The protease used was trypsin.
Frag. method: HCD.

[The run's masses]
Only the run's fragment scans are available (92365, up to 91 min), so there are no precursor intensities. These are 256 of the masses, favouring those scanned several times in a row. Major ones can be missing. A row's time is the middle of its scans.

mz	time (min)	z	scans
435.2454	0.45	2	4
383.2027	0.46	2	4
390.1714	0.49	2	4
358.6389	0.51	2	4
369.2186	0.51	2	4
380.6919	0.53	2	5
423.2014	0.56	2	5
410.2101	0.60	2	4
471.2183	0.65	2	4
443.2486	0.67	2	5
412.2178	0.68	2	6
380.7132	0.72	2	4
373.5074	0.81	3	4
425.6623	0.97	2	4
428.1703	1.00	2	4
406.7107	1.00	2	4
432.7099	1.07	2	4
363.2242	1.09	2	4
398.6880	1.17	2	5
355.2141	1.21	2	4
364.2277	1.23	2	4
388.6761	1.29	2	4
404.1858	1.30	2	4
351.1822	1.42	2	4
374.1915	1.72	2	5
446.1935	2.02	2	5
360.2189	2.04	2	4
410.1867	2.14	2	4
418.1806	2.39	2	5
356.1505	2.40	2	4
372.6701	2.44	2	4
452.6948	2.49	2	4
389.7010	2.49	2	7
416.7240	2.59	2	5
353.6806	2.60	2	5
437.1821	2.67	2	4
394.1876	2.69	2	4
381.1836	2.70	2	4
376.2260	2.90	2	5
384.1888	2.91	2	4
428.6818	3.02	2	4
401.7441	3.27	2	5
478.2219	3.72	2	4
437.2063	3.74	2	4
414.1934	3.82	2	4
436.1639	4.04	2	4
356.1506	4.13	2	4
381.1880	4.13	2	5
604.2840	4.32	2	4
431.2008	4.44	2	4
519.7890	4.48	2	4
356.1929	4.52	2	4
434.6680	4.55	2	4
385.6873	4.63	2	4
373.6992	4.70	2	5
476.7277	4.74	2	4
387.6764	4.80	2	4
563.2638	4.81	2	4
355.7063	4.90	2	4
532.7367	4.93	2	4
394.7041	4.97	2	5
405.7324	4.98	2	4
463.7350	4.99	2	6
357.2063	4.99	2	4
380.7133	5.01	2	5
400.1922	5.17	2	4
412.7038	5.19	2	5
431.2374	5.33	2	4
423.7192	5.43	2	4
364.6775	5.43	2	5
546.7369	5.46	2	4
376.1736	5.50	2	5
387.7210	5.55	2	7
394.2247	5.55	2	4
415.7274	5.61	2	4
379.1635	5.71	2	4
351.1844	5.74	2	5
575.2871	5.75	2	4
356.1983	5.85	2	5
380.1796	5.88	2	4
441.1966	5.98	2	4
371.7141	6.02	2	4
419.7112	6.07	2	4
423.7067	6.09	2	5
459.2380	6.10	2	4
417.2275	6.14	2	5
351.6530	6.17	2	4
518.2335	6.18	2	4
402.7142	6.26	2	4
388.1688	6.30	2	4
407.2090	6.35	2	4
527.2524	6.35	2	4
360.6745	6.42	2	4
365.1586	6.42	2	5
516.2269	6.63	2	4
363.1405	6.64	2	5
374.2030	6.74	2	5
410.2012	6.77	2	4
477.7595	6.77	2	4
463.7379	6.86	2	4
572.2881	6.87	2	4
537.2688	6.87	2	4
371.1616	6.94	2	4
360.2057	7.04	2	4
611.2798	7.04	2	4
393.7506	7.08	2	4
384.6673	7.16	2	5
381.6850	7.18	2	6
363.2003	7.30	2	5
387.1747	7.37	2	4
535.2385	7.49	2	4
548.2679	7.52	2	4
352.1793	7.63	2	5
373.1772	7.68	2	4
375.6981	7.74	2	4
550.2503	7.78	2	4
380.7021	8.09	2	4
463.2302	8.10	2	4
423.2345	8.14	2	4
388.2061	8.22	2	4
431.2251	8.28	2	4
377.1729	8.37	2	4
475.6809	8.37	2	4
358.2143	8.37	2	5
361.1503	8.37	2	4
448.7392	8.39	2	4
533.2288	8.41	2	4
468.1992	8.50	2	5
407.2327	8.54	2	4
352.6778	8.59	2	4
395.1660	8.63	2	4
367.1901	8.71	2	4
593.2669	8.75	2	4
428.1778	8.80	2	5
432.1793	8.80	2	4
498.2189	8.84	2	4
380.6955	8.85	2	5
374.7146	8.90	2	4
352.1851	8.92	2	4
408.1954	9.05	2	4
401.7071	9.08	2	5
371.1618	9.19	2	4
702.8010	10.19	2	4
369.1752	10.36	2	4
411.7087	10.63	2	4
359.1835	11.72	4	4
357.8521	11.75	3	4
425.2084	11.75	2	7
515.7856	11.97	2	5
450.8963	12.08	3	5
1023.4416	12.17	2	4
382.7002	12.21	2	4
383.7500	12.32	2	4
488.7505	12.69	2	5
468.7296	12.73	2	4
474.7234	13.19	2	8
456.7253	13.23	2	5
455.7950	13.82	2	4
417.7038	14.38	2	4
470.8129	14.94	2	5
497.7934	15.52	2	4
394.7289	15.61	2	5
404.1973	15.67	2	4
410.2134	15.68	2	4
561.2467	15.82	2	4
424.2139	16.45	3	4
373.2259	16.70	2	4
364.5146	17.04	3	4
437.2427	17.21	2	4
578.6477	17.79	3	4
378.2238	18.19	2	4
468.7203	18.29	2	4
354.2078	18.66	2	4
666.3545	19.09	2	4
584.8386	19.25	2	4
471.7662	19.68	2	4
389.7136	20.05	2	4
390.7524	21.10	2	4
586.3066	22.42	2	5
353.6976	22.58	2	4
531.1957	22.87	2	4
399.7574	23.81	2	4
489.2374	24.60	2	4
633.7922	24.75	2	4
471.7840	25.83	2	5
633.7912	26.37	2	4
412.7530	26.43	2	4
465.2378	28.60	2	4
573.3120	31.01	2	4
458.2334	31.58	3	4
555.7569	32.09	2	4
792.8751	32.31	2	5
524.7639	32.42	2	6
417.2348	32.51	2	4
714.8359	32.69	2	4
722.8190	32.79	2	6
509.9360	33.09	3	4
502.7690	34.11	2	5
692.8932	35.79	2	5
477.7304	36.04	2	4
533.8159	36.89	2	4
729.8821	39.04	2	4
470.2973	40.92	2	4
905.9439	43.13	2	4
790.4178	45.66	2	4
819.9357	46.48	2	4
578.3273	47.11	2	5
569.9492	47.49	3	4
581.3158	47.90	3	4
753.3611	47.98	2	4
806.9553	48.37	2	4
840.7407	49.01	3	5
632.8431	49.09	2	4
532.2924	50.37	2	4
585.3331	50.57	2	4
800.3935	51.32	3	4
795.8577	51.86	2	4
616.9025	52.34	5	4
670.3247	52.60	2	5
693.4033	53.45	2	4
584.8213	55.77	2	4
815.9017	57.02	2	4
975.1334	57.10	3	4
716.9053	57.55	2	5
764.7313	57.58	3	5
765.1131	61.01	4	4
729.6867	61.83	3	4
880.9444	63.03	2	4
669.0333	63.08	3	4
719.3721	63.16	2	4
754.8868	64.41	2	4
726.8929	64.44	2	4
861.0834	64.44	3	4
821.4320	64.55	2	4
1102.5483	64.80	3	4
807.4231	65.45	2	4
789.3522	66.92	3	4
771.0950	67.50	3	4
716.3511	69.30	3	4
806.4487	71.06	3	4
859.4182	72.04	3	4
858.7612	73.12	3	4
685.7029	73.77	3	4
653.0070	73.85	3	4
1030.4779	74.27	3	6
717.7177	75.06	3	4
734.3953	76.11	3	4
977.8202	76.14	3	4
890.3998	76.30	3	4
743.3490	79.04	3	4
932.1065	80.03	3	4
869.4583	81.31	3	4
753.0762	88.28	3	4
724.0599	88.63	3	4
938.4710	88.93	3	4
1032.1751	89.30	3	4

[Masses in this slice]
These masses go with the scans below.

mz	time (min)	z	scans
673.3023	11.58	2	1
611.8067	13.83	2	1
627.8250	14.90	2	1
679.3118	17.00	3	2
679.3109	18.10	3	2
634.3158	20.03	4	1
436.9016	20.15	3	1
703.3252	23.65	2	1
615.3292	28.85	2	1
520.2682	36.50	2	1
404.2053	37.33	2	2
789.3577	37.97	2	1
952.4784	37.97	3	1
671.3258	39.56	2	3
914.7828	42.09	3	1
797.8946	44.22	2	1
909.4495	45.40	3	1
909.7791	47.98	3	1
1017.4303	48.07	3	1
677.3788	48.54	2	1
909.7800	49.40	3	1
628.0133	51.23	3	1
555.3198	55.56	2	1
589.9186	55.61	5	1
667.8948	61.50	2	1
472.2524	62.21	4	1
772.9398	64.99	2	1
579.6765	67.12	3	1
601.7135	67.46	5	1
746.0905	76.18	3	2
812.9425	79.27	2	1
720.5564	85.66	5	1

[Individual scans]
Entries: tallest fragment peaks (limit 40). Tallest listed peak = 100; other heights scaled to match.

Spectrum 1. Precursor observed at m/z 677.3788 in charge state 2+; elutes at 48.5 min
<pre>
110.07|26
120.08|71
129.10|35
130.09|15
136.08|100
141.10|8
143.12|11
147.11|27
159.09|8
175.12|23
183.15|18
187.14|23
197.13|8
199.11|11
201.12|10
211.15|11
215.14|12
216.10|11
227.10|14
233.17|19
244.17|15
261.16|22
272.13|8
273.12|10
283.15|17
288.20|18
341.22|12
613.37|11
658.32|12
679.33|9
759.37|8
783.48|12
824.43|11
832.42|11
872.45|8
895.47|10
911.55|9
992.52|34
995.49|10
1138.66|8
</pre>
Top candidate: SQGAVQGLPIDLR
Reliability: 0.90
Fragment ions: {"y1": 175.12, "y2": 288.20, "y7": 783.48, "y5": 613.37, "b2": 216.10, "b3": 273.12, "y8": 911.55, "y11": 1138.66}

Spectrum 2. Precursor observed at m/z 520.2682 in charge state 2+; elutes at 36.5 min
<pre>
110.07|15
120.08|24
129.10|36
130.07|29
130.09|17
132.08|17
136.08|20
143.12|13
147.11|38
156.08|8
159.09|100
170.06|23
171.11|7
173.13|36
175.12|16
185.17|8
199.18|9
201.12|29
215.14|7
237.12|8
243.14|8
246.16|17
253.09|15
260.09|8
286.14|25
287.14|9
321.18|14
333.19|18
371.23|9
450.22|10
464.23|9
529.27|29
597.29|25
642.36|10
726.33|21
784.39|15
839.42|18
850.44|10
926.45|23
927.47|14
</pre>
Top candidate: LSLEFESSK
Reliability: 0.99
Fragment ions: {"y1": 147.11, "y1-H2O": 129.10, "a2": 173.13, "b2": 201.12, "y5": 597.29, "immonium F": 120.08, "y8": 926.45, "y6": 726.33, "y7": 839.42, "y1-NH3": 130.09, "y3": 321.18, "y4": 450.22}

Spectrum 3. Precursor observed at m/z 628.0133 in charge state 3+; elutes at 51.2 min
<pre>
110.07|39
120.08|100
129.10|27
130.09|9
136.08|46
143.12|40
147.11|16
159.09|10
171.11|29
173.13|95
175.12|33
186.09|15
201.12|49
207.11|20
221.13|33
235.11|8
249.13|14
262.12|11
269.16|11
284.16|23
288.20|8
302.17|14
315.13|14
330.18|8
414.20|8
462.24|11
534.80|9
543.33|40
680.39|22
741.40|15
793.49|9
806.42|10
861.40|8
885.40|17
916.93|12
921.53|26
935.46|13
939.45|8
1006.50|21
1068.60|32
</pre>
Top candidate: SLTVGQEVFGALHPTAVR
Reliability: 0.90
Fragment ions: {"immonium F": 120.08, "a2": 173.13, "b2": 201.12, "y5": 543.33, "int AV-CO": 143.12, "immonium H": 110.07, "y1": 175.12, "y10": 1068.60, "int AV": 171.11, "y9": 921.53, "b3-H2O": 284.16, "y6": 680.39, "int GQ": 186.09, "y14++": 741.40, "int GQE": 315.13, "b3": 302.17, "y10++": 534.80, "int VGQE": 414.20}

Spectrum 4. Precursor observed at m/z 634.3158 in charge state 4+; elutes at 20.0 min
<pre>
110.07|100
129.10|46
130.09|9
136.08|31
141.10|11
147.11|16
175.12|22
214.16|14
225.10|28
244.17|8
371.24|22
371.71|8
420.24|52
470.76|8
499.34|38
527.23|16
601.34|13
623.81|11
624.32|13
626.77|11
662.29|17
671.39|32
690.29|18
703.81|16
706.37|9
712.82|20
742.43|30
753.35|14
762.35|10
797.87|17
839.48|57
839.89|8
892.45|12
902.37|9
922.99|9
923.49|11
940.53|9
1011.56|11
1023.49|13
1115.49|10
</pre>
Top candidate: HSSSQYPDVNHATVATPAGDKPVR
Reliability: 0.99
Fragment ions: {"immonium H": 110.07, "y8": 839.48, "y8++": 420.24, "y4": 499.34, "y6": 671.39, "immonium Y": 136.08, "y7": 742.43, "b2": 225.10, "y3": 371.24, "y1": 175.12, "b13++": 712.82, "b6": 690.29, "b12++": 662.29, "b15++": 797.87, "b5": 527.23, "b13-H2O++": 703.81, "b14-H2O++": 753.35, "y9-NH3": 923.49, "b11++": 626.77, "y10": 1011.56, "b14++": 762.35, "b10": 1115.49, "b8": 902.37, "y18++": 922.99, "y9": 940.53, "y7++": 371.71, "y9++": 470.76}

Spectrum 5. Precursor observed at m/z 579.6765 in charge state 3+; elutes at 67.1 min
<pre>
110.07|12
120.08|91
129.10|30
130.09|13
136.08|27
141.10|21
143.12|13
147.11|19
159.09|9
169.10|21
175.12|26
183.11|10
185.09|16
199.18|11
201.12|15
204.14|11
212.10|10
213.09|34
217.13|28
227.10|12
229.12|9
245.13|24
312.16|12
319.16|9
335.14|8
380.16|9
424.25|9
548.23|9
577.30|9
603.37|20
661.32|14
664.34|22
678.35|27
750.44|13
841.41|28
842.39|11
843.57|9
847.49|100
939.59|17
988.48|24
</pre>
Top candidate: EVVTQQLPEVILQIK
Reliability: 0.60
Other contenders: something unlisted [0.40]
Fragment ions: {"y1-H2O": 129.10, "y1": 147.11, "y8": 939.59, "a2": 201.12, "y1-NH3": 130.09, "b2": 229.12}

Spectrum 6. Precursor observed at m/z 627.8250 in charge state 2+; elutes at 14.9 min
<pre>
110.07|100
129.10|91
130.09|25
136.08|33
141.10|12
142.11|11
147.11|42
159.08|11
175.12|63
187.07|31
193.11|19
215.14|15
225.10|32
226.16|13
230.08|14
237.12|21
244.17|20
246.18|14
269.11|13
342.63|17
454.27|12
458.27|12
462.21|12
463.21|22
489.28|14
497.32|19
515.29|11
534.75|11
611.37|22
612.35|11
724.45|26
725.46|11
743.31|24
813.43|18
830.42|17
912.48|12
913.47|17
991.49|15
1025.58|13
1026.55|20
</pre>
Top candidate: NDDSVINPKPR
Reliability: 0.99
Fragment ions: {"y1": 175.12, "y6": 724.45, "y5": 611.37, "y4": 497.32, "b2": 230.08, "y9": 1025.58}

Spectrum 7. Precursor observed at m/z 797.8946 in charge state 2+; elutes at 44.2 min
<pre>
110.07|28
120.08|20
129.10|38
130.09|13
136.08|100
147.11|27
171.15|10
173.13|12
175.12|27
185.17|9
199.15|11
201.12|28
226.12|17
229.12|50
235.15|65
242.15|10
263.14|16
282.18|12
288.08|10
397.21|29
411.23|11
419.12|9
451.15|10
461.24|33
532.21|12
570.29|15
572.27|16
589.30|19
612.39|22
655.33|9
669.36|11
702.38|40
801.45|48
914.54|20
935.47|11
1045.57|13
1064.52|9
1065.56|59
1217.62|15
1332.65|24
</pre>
Top candidate: VYDGDMIVLQGQEK
Reliability: 0.99
Fragment ions: {"immonium Y": 136.08, "a2": 235.15, "y7": 801.45, "y6": 702.38, "y1-H2O": 129.10, "y4": 461.24, "y1": 147.11, "y12": 1332.65, "y8": 914.54, "y5": 589.30, "b2": 263.14, "y5-NH3": 572.27, "y11": 1217.62, "y9": 1045.57, "y1-NH3": 130.09, "b5-H2O": 532.21, "int YDGD": 451.15, "int LQ": 242.15, "int DGD": 288.08, "int DGDM": 419.12}

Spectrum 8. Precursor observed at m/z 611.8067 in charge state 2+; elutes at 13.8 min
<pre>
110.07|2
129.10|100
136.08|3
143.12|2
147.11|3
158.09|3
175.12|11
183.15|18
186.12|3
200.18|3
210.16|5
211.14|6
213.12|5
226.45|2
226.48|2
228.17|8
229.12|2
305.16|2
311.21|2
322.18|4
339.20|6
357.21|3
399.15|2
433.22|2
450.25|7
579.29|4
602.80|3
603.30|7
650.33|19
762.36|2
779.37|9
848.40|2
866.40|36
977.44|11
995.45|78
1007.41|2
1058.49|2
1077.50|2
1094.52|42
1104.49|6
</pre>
Top candidate: KVESEAEQFR
Reliability: 0.99
Fragment ions: {"y8": 995.45, "y9": 1094.52, "y7": 866.40, "y5": 650.33, "y1": 175.12, "y8-H2O": 977.44, "y6": 779.37, "b2": 228.17, "y3": 450.25, "precursor-NH3++": 603.30, "b3-H2O": 339.20, "b2-NH3": 211.14, "b2-H2O": 210.16, "y4": 579.29, "y2": 322.18, "b3": 357.21, "a2": 200.18, "precursor-H2O++": 602.80, "y1-NH3": 158.09, "y2-NH3": 305.16, "y3-NH3": 433.22, "int VE": 229.12}

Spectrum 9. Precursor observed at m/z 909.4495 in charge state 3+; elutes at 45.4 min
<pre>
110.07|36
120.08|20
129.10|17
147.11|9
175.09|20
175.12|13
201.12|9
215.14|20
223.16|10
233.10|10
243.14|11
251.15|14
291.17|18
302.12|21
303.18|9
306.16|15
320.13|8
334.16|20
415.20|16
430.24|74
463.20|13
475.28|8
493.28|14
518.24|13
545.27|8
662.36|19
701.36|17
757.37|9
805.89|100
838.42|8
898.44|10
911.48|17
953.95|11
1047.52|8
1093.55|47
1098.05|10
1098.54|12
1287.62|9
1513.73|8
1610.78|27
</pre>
Top candidate: MTSLVTGLQGQPPEGHPNGYPYVAGR
Reliability: 0.90
Fragment ions: {"y15++": 805.89, "y10": 1093.55, "immonium H": 110.07, "y15": 1610.78, "b3-H2O": 302.12, "y6": 662.36, "b4-H2O": 415.20, "y1": 175.12, "int PPEGH": 518.24, "y18-NH3++": 953.95, "b2": 233.10, "y21++": 1098.05, "y17++": 898.44, "y14++": 757.37, "y12": 1287.62, "int SL": 201.12, "y3": 303.18, "y14": 1513.73, "y20++": 1047.52, "b3": 320.13}

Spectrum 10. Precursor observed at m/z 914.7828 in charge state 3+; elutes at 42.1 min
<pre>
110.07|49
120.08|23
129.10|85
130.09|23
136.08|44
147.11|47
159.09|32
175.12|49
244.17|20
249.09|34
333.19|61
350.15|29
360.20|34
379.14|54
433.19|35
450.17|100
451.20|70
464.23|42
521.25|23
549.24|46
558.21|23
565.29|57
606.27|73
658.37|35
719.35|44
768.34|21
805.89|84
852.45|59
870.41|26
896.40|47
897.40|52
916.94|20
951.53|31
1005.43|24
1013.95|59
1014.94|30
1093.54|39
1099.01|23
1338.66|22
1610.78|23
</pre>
Against scan 9, this peptide measures about 16.00 Da heavier. The peaks in common include that scan's y1, y10, y15 and y15++. Shifted by that mass: scan 9's b2 to 249.09.
Top candidate: M[Oxidation]TSLVTGLQGQPPEGHPNGYPYVAGR
Reliability: 0.60
Other contenders: something unlisted [0.40]
Fragment ions: {"y15++": 805.89, "y1": 175.12, "immonium H": 110.07, "immonium Y": 136.08, "y10": 1093.54, "b2": 249.09, "y15": 1610.78}

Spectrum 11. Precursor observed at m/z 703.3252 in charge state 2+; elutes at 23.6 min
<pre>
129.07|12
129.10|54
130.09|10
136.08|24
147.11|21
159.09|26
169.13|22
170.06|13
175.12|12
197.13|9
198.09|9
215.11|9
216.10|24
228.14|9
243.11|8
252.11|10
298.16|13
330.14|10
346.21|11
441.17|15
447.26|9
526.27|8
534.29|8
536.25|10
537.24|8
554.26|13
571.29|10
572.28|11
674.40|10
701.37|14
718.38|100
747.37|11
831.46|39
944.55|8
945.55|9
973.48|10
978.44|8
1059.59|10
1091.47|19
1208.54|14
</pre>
Top candidate: WKDGEDNEWVK
Reliability: 0.60
Other contenders: something unlisted [0.40]
Fragment ions: {"y1-H2O": 129.10, "immonium W": 159.09, "y1": 147.11, "y9": 1091.47, "b2-NH3": 298.16, "y1-NH3": 130.09, "y9-H2O++": 537.24}

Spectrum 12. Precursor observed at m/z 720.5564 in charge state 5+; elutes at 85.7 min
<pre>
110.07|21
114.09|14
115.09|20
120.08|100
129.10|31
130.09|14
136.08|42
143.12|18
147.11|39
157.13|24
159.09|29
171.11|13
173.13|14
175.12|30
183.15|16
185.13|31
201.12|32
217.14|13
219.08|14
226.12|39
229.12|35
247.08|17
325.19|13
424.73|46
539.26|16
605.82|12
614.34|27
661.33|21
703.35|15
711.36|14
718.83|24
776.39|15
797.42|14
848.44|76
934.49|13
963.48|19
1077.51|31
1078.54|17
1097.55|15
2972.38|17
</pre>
Top candidate: LAEEFGPTWAMEHIIPQVLDMINDPHYLYR
Reliability: 0.90
Fragment ions: {"immonium F": 120.08, "y6": 848.44, "y6++": 424.73, "immonium Y": 136.08, "int PQ": 226.12, "int LD": 229.12, "int LD-CO": 201.12, "y8": 1077.51, "b2": 185.13, "y1": 175.12, "immonium W": 159.09, "y4": 614.34, "a2": 157.13, "y10++": 661.33, "immonium H": 110.07, "y7": 963.48, "int DM": 247.08, "y8++": 539.26, "int DM-CO": 219.08, "int PQV": 325.19}

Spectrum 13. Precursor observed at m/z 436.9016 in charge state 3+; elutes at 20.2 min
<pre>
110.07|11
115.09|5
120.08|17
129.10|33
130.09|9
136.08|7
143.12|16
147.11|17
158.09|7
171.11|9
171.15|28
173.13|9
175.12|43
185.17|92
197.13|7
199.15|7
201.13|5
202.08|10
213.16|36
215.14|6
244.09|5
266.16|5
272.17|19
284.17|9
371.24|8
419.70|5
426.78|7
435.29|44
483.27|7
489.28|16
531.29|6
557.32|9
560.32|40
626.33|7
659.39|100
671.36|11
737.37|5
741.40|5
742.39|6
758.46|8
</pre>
Top candidate: VLQDVQLNDHK
Reliability: 0.90
Fragment ions: {"a2": 185.17, "b2": 213.16, "y1-H2O": 129.10, "y1": 147.11, "immonium H": 110.07, "y2": 284.17, "y1-NH3": 130.09, "y5": 626.33, "y6-NH3": 737.37, "y2-H2O": 266.16}

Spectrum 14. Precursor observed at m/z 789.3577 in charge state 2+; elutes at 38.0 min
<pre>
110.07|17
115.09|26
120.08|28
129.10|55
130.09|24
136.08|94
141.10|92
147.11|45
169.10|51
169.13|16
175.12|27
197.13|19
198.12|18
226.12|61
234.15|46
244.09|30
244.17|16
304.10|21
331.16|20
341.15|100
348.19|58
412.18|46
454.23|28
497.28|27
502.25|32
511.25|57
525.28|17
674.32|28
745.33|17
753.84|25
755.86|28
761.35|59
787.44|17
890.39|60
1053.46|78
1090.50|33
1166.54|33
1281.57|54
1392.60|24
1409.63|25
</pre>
Top candidate: APQDLYESYYNSK
Reliability: 0.99
Fragment ions: {"int PQD": 341.15, "immonium Y": 136.08, "a2": 141.10, "y8": 1053.46, "int PQ": 226.12, "y7": 890.39, "y6": 761.35, "y3": 348.19, "y4": 511.25, "y1-H2O": 129.10, "y10": 1281.57, "b2": 169.10, "y2": 234.15, "b4": 412.18, "y1": 147.11, "y9": 1166.54, "int QD": 244.09, "y5": 674.32, "int PQDL": 454.23, "y12++": 753.84, "y11": 1409.63, "y1-NH3": 130.09, "y11-NH3": 1392.60, "y3-NH3": 331.16, "int PQ-CO": 198.12, "y12-NH3++": 745.33}

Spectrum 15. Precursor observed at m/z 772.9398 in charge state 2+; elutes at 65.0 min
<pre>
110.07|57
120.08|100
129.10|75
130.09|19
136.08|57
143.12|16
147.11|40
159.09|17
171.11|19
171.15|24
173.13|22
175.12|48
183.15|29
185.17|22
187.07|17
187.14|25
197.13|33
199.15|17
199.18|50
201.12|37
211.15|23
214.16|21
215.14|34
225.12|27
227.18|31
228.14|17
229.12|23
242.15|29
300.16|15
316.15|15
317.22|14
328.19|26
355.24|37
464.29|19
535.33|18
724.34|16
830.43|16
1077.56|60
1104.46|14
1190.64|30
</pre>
Top candidate: LLQIGEQDLAFGLK
Reliability: 0.99
Fragment ions: {"immonium F": 120.08, "y1-H2O": 129.10, "y10": 1077.56, "a2": 199.18, "y1": 147.11, "b3": 355.24, "b2": 227.18, "y11": 1190.64, "y1-NH3": 130.09, "y4": 464.29, "y5": 535.33, "int IGE": 300.16, "y3": 317.22}

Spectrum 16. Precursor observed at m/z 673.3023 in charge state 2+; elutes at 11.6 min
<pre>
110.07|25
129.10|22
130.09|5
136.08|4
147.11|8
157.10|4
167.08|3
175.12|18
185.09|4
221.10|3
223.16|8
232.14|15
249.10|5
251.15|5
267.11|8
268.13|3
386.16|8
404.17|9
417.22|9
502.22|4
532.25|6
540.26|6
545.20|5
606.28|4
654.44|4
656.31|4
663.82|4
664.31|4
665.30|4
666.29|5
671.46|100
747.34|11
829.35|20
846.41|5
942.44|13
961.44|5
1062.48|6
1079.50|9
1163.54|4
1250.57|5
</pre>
Top candidate: EHHIYMTSDGR
Reliability: 0.99
Fragment ions: {"immonium H": 110.07, "y7": 829.35, "y1": 175.12, "y2": 232.14, "y8": 942.44, "y9": 1079.50, "b3": 404.17, "b3-H2O": 386.16, "b2": 267.11, "y9++": 540.26, "y9-NH3": 1062.48, "y6": 666.29, "b2-H2O": 249.10, "immonium Y": 136.08, "y5++": 268.13}

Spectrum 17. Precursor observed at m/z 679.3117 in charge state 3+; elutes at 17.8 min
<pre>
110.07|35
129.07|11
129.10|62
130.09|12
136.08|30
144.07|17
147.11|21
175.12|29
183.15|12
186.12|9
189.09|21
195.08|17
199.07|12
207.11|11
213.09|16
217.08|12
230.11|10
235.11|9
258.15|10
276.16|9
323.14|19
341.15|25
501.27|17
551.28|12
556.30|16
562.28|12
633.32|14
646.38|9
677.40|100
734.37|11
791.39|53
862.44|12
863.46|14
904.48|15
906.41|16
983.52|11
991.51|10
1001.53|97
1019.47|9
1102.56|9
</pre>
Top candidate: DTEEGKVEEIDEEKEEK
Reliability: 0.90
Fragment ions: {"y1-H2O": 129.10, "y6": 791.39, "y1": 147.11, "a2": 189.09, "y7": 906.41, "y1-NH3": 130.09, "b2": 217.08, "b2-H2O": 199.07, "y2-H2O": 258.15, "y8": 1019.47, "y2": 276.16}

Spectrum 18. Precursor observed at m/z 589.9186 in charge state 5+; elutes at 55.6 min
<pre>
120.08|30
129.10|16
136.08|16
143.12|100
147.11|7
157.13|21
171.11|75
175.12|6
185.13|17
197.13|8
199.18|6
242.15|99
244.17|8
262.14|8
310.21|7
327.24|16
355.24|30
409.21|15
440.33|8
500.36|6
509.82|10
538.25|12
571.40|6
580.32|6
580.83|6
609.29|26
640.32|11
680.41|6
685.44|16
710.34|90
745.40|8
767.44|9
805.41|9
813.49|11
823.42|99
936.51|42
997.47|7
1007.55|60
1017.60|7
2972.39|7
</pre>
Top candidate: AARPVDNGDTKPGPIPFFAAGVSSVIHPK
Reliability: 0.90
Fragment ions: {"immonium F": 120.08, "y1-H2O": 129.10, "b13++": 640.32, "y7": 767.44, "y2": 244.17, "b15++": 745.40, "y1": 147.11, "b10": 997.47, "y6": 680.41}
Likely co-fragmented peptide: GIALLTAEFDK (2+), giving b2 171.11, b3 242.15, y2 262.14, b4 355.24, y3 409.21, y4 538.25, y5 609.29, y6 710.34, y7 823.42, y8 936.51, y9 1007.55

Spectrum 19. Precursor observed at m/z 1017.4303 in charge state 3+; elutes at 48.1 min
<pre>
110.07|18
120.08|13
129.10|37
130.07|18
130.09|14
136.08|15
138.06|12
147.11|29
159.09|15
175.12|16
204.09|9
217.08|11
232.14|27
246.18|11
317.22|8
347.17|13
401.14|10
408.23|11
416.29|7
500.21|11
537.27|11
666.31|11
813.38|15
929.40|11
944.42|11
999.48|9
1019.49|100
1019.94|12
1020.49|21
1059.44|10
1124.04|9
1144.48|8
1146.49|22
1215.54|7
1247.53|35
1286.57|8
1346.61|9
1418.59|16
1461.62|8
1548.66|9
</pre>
Top candidate: GDNNVDKADSQAASESDVTSDMFEENFK
Reliability: 0.99
Fragment ions: {"y1-H2O": 129.10, "y10": 1247.53, "y1": 147.11, "y9": 1146.49, "y6": 813.38, "y1-NH3": 130.09, "immonium F": 120.08, "b5": 500.21, "b9": 929.40, "y4": 537.27, "y5": 666.31, "y7": 944.42, "int SE": 217.08, "y3": 408.23, "y8": 1059.44, "b4": 401.14, "y13": 1548.66, "y11": 1346.61, "y12": 1461.62, "b13": 1286.57, "b11": 1144.48, "b12": 1215.54}

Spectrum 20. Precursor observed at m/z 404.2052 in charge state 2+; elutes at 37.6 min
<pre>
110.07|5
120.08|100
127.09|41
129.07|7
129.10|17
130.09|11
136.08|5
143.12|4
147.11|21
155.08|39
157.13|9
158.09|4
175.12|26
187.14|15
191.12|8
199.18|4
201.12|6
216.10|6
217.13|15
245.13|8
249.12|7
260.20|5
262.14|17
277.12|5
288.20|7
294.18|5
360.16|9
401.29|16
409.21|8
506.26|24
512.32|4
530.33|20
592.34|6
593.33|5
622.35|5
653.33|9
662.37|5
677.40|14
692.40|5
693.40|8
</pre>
Top candidate: GPFPFDK
Reliability: 0.99
Fragment ions: {"immonium F": 120.08, "a2": 127.09, "b2": 155.08, "y4": 506.26, "y1": 147.11, "y1-H2O": 129.10, "y2": 262.14, "int PF-CO": 217.13, "y1-NH3": 130.09, "y5": 653.33, "int PFD": 360.16, "y3": 409.21, "int PF": 245.13}

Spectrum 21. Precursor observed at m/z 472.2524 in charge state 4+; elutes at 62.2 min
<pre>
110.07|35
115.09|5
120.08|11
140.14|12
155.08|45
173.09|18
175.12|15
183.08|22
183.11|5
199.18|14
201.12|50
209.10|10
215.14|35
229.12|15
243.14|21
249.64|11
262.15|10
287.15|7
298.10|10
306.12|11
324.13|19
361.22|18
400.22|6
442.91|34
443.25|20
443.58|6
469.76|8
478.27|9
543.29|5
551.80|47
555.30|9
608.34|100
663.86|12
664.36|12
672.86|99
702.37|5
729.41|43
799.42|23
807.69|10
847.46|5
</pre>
Top candidate: EADLLELFRPFGHVSR
Reliability: 0.99
Fragment ions: {"y10++": 608.34, "y11++": 672.86, "int DL-CO": 201.12, "y9++": 551.80, "y12++": 729.41, "immonium H": 110.07, "int LE-CO": 215.14, "y7": 799.42, "b2-H2O": 183.08, "int LE": 243.14, "a2": 173.09, "y3": 361.22, "y1": 175.12, "int DL": 229.12, "y11-H2O++ isotope": 664.36, "y11-H2O++": 663.86, "immonium F": 120.08, "y4++": 249.64, "y2": 262.15, "b3-H2O": 298.10, "y5": 555.30, "y8++": 478.27, "y8-NH3++": 469.76, "y7++": 400.22, "y9-NH3++": 543.29, "y6": 702.37}

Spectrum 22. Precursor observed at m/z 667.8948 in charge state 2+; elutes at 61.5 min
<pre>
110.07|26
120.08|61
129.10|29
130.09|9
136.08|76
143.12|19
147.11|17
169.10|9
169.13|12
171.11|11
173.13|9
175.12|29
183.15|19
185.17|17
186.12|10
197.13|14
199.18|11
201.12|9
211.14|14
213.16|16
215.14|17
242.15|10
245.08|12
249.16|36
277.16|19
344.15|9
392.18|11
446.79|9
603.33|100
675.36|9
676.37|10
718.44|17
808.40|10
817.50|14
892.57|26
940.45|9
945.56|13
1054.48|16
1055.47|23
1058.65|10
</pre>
Top candidate: IYLQVIYPIGR
Reliability: 0.99
Fragment ions: {"immonium Y": 136.08, "a2": 249.16, "y1": 175.12, "b2": 277.16, "y6": 718.44, "y7": 817.50, "y8": 945.56, "y9": 1058.65}

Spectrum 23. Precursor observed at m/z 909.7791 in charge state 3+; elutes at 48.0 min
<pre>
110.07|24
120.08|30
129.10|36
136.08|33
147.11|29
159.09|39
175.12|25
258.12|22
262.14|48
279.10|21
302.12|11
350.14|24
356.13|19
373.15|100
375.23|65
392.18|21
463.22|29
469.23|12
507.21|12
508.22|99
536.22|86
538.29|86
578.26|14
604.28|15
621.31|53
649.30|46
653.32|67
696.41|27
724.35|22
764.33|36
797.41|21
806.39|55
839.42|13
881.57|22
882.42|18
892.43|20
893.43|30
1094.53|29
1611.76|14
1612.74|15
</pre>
Top candidate: MTSLVTGLQGQPPEGHPN[Deamidated]GYPYVAGR
Reliability: 0.45
Other contenders: something unlisted [0.55]
Fragment ions: {"y15++": 806.39, "immonium Y": 136.08, "y10": 1094.53, "y1": 175.12, "immonium H": 110.07, "y15": 1611.76, "b3-H2O": 302.12}

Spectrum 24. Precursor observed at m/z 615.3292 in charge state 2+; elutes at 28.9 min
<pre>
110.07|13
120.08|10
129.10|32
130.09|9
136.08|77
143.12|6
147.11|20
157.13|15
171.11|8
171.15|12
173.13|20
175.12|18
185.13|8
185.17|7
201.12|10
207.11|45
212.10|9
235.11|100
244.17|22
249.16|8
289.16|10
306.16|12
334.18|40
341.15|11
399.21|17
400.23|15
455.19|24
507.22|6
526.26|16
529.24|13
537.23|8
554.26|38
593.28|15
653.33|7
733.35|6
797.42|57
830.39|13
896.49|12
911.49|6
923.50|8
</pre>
Top candidate: YAVVPNENVPK
Reliability: 0.99
Fragment ions: {"b2": 235.11, "immonium Y": 136.08, "y7": 797.42, "a2": 207.11, "b3": 334.18, "int PNENV": 554.26, "y1-H2O": 129.10, "int PNEN": 455.19, "y2": 244.17, "y1": 147.11, "y7++": 399.21, "y8": 896.49, "int PNE": 341.15, "int PN": 212.10, "y1-NH3": 130.09, "int AV": 171.11, "int AV-CO": 143.12}

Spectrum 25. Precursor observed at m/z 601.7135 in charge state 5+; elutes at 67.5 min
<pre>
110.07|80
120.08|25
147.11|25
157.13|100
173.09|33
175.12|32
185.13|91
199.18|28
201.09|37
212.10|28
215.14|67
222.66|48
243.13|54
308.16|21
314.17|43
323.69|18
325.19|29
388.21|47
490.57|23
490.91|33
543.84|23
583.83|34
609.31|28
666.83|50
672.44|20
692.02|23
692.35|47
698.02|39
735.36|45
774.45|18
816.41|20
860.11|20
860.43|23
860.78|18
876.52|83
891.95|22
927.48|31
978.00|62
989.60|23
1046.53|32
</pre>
Top candidate: LAEIIEMIHTASLIHDDVLDESDIRR
Reliability: 0.99
Fragment ions: {"a2": 157.13, "b2": 185.13, "immonium H": 110.07, "int EI-CO": 215.14, "y17++": 978.00, "int EI": 243.13, "y11++": 666.83, "y3++": 222.66, "y6++": 388.21, "y12++": 735.36, "b3": 314.17, "y18+++": 698.02, "int AE": 201.09, "int TA": 173.09, "y12+++ isotope": 490.91, "y18++": 1046.53, "y1": 175.12, "y16++": 927.48, "y10++": 609.31, "y12+++": 490.57, "y15++": 891.95, "y22+++": 860.11, "y5++": 323.69}

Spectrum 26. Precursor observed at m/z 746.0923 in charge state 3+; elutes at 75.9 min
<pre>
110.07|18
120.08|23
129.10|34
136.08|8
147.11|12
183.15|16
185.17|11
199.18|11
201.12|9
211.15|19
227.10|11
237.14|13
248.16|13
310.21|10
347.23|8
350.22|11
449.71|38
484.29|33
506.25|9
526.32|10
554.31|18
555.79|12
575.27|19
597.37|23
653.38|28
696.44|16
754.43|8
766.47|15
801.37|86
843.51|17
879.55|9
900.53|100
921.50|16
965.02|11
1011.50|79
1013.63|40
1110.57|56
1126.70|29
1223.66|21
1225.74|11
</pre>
Top candidate: KTEDTPEPLVLLGFVLHVTK
Reliability: 0.99
Fragment ions: {"y8": 900.53, "b7": 801.37, "b9": 1011.50, "b10": 1110.57, "b8++": 449.71, "y1-H2O": 129.10, "y4": 484.29, "y10": 1126.70, "y5": 597.37, "immonium F": 120.08, "b11": 1223.66, "int PL": 211.15, "b5": 575.27, "immonium H": 110.07, "y7": 843.51, "y6": 696.44, "int PL-CO": 183.15, "y2": 248.16, "int HV": 237.14, "b10++": 555.79, "y1": 147.11, "int PE": 227.10, "int VLH": 350.22, "int PLV": 310.21, "b9++": 506.25, "int VT": 201.12, "y3": 347.23}

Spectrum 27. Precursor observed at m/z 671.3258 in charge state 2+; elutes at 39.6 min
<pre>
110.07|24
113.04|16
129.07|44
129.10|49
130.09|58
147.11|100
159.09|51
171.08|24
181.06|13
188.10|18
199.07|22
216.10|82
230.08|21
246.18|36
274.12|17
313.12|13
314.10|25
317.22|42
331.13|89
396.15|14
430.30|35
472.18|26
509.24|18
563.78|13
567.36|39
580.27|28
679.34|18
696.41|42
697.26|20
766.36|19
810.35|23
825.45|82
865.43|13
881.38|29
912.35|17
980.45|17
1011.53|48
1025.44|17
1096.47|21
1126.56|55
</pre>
Top candidate: TNDWEEHLAVK
Reliability: 0.99
Fragment ions: {"y1": 147.11, "b3": 331.13, "y7": 825.45, "b2": 216.10, "y1-NH3": 130.09, "y9": 1126.56, "immonium W": 159.09, "y1-H2O": 129.10, "y8": 1011.53, "y3": 317.22, "y6": 696.41, "y5": 567.36, "y2": 246.18, "y4": 430.30, "b3-NH3": 314.10, "immonium H": 110.07, "b2-NH3": 199.07, "b9": 1096.47, "int ND": 230.08, "a2": 188.10, "int EEHL": 509.24, "b7": 912.35, "b8": 1025.44, "int EEH": 396.15, "y9++": 563.78, "b3-H2O": 313.12}

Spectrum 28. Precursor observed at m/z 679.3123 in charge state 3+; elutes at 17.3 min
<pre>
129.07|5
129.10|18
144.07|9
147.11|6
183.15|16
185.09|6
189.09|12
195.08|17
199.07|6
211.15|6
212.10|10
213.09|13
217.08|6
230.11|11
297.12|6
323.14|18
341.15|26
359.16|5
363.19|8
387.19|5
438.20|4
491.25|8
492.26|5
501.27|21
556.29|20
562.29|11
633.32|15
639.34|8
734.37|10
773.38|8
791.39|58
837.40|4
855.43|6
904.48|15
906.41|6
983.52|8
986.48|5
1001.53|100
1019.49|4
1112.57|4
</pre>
Same precursor as scan 17. The peaks in common include scan 17's b2, y1, y6, y7 and y8.
Top candidate: DTEEGKVEEIDEEKEEK
Reliability: 0.90
Fragment ions: {"y6": 791.39, "y1-H2O": 129.10, "a2": 189.09, "y7": 906.41, "b2": 217.08, "b2-H2O": 199.07, "y1": 147.11, "y3-H2O": 387.19, "y14-NH3++": 837.40, "y8": 1019.49}

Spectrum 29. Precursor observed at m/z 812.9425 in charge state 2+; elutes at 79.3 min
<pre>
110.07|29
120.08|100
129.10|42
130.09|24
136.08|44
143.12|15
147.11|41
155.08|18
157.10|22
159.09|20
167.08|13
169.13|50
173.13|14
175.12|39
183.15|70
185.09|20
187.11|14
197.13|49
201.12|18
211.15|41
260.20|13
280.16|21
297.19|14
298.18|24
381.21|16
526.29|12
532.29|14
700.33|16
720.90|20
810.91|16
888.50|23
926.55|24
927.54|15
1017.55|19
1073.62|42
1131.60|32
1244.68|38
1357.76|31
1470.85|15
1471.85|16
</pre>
Top candidate: PSPVLNEGELESLLK
Reliability: 0.99
Fragment ions: {"y1-H2O": 129.10, "y1": 147.11, "y11": 1244.68, "y10": 1131.60, "y1-NH3": 130.09, "y8": 888.50, "a2": 157.10, "y13++": 720.90, "b2": 185.09, "y9": 1017.55, "b4": 381.21, "y2": 260.20, "b2-H2O": 167.08}

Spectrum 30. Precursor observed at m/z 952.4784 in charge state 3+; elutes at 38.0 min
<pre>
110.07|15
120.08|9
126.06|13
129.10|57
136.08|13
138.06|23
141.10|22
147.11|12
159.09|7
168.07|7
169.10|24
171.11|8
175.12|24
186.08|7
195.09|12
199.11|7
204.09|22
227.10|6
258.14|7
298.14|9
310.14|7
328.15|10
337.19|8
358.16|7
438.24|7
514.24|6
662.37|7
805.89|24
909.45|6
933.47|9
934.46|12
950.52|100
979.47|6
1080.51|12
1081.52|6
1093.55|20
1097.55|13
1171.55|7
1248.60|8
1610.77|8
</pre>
Top candidate: KMTSLVTGLQGQ[Deamidated]PPEGHPNGYPYVAGR
Reliability: 0.20
Other contenders: KMTSLVTGLQ[Deamidated]GQPPEGHPNGYPYVAGR [0.20]; KMTSLVTGLQGQPPEGHPNGYPYVAGR as its M+1 isotope [0.15]; something unlisted [0.45]
Fragment ions (best match): {"y15++": 805.89, "y1": 175.12, "y10": 1093.55, "immonium H": 110.07, "b21++": 1097.55, "immonium Y": 136.08, "y15": 1610.77, "y6": 662.37, "int VTG": 258.14, "y9-NH3": 979.47}

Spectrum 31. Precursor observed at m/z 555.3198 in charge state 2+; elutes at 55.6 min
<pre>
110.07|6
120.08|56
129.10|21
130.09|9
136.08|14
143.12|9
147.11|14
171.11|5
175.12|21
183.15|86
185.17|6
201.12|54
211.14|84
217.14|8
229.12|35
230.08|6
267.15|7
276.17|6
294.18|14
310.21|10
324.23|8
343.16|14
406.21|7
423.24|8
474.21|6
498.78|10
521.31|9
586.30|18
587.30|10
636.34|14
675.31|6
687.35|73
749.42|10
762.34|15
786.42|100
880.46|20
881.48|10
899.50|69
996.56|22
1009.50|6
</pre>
Top candidate: LPLVTYFTR
Reliability: 0.99
Fragment ions: {"y6": 786.42, "a2": 183.15, "b2": 211.14, "y5": 687.35, "y7": 899.50, "immonium F": 120.08, "int VT": 201.12, "y8": 996.56, "y1": 175.12, "y4": 586.30, "immonium Y": 136.08, "y8++": 498.78, "int PLV": 310.21, "y3": 423.24, "b3": 324.23, "y3-NH3": 406.21, "y2": 276.17}

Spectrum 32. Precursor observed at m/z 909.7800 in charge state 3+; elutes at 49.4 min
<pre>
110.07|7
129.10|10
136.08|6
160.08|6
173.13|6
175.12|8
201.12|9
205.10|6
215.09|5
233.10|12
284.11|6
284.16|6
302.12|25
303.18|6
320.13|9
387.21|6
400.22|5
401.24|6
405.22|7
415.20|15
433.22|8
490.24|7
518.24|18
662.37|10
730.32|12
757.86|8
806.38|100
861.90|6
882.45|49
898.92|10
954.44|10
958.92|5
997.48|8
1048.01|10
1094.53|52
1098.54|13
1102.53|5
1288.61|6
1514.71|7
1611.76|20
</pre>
Relative to scan 9, the neutral mass is about 0.99 Da heavier. Shared peaks include scan 9's b2, b3, y1, y3 and y6. Shifted by that mass, divided by the ion's charge: that scan's y10 to 1094.53, y12 to 1288.61, y14 to 1514.71, y14++ to 757.86, y15 to 1611.76.
Top candidate: MTSLVTGLQGQPPEGHPN[Deamidated]GYPYVAGR
Reliability: 0.99
Fragment ions: {"y15++": 806.38, "y10": 1094.53, "y8": 882.45, "b3-H2O": 302.12, "y15": 1611.76, "int PPEGH": 518.24, "b4-H2O": 415.20, "y21++": 1098.54, "b2": 233.10, "y20++": 1048.01, "y17++": 898.92, "y18-NH3++": 954.44, "y6": 662.37, "int SL": 201.12, "b3": 320.13, "y9": 997.48, "y1": 175.12, "y14++": 757.86, "b4": 433.22, "y14": 1514.71, "a4": 405.22, "immonium H": 110.07, "y16-NH3++": 861.90, "y12": 1288.61, "immonium Y": 136.08, "int SL-CO": 173.13, "int TSLV": 401.24, "a2": 205.10, "y3": 303.18, "b2-H2O": 215.09, "int TGLQ": 400.22}

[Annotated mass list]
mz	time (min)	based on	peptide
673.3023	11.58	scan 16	EHHIYMTSDGR
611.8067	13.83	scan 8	KVESEAEQFR
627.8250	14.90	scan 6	NDDSVINPKPR
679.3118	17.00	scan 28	DTEEGKVEEIDEEKEEK
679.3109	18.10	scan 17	DTEEGKVEEIDEEKEEK
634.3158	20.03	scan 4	HSSSQYPDVNHATVATPAGDKPVR
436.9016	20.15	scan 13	VLQDVQLNDHK
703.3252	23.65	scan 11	WKDGEDNEWVK (uncertain)
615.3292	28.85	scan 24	YAVVPNENVPK
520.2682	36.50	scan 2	LSLEFESSK
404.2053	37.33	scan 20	GPFPFDK
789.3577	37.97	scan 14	APQDLYESYYNSK
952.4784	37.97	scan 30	KMTSLVTGLQGQ[Deamidated]PPEGHPNGYPYVAGR (only a guess)
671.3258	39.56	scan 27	TNDWEEHLAVK
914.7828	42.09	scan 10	M[Oxidation]TSLVTGLQGQPPEGHPNGYPYVAGR (uncertain)
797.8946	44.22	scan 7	VYDGDMIVLQGQEK
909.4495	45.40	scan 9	MTSLVTGLQGQPPEGHPNGYPYVAGR
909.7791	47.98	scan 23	MTSLVTGLQGQPPEGHPN[Deamidated]GYPYVAGR (only a guess)
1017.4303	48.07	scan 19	GDNNVDKADSQAASESDVTSDMFEENFK
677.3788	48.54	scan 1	SQGAVQGLPIDLR
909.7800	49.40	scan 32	MTSLVTGLQGQPPEGHPN[Deamidated]GYPYVAGR
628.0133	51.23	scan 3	SLTVGQEVFGALHPTAVR
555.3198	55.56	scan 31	LPLVTYFTR
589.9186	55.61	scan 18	AARPVDNGDTKPGPIPFFAAGVSSVIHPK
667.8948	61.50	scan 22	IYLQVIYPIGR
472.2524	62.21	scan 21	EADLLELFRPFGHVSR
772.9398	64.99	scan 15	LLQIGEQDLAFGLK
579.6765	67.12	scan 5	EVVTQQLPEVILQIK (uncertain)
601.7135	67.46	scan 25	LAEIIEMIHTASLIHDDVLDESDIRR
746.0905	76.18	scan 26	KTEDTPEPLVLLGFVLHVTK
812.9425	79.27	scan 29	PSPVLNEGELESLLK
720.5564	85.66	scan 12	LAEEFGPTWAMEHIIPQVLDMINDPHYLYR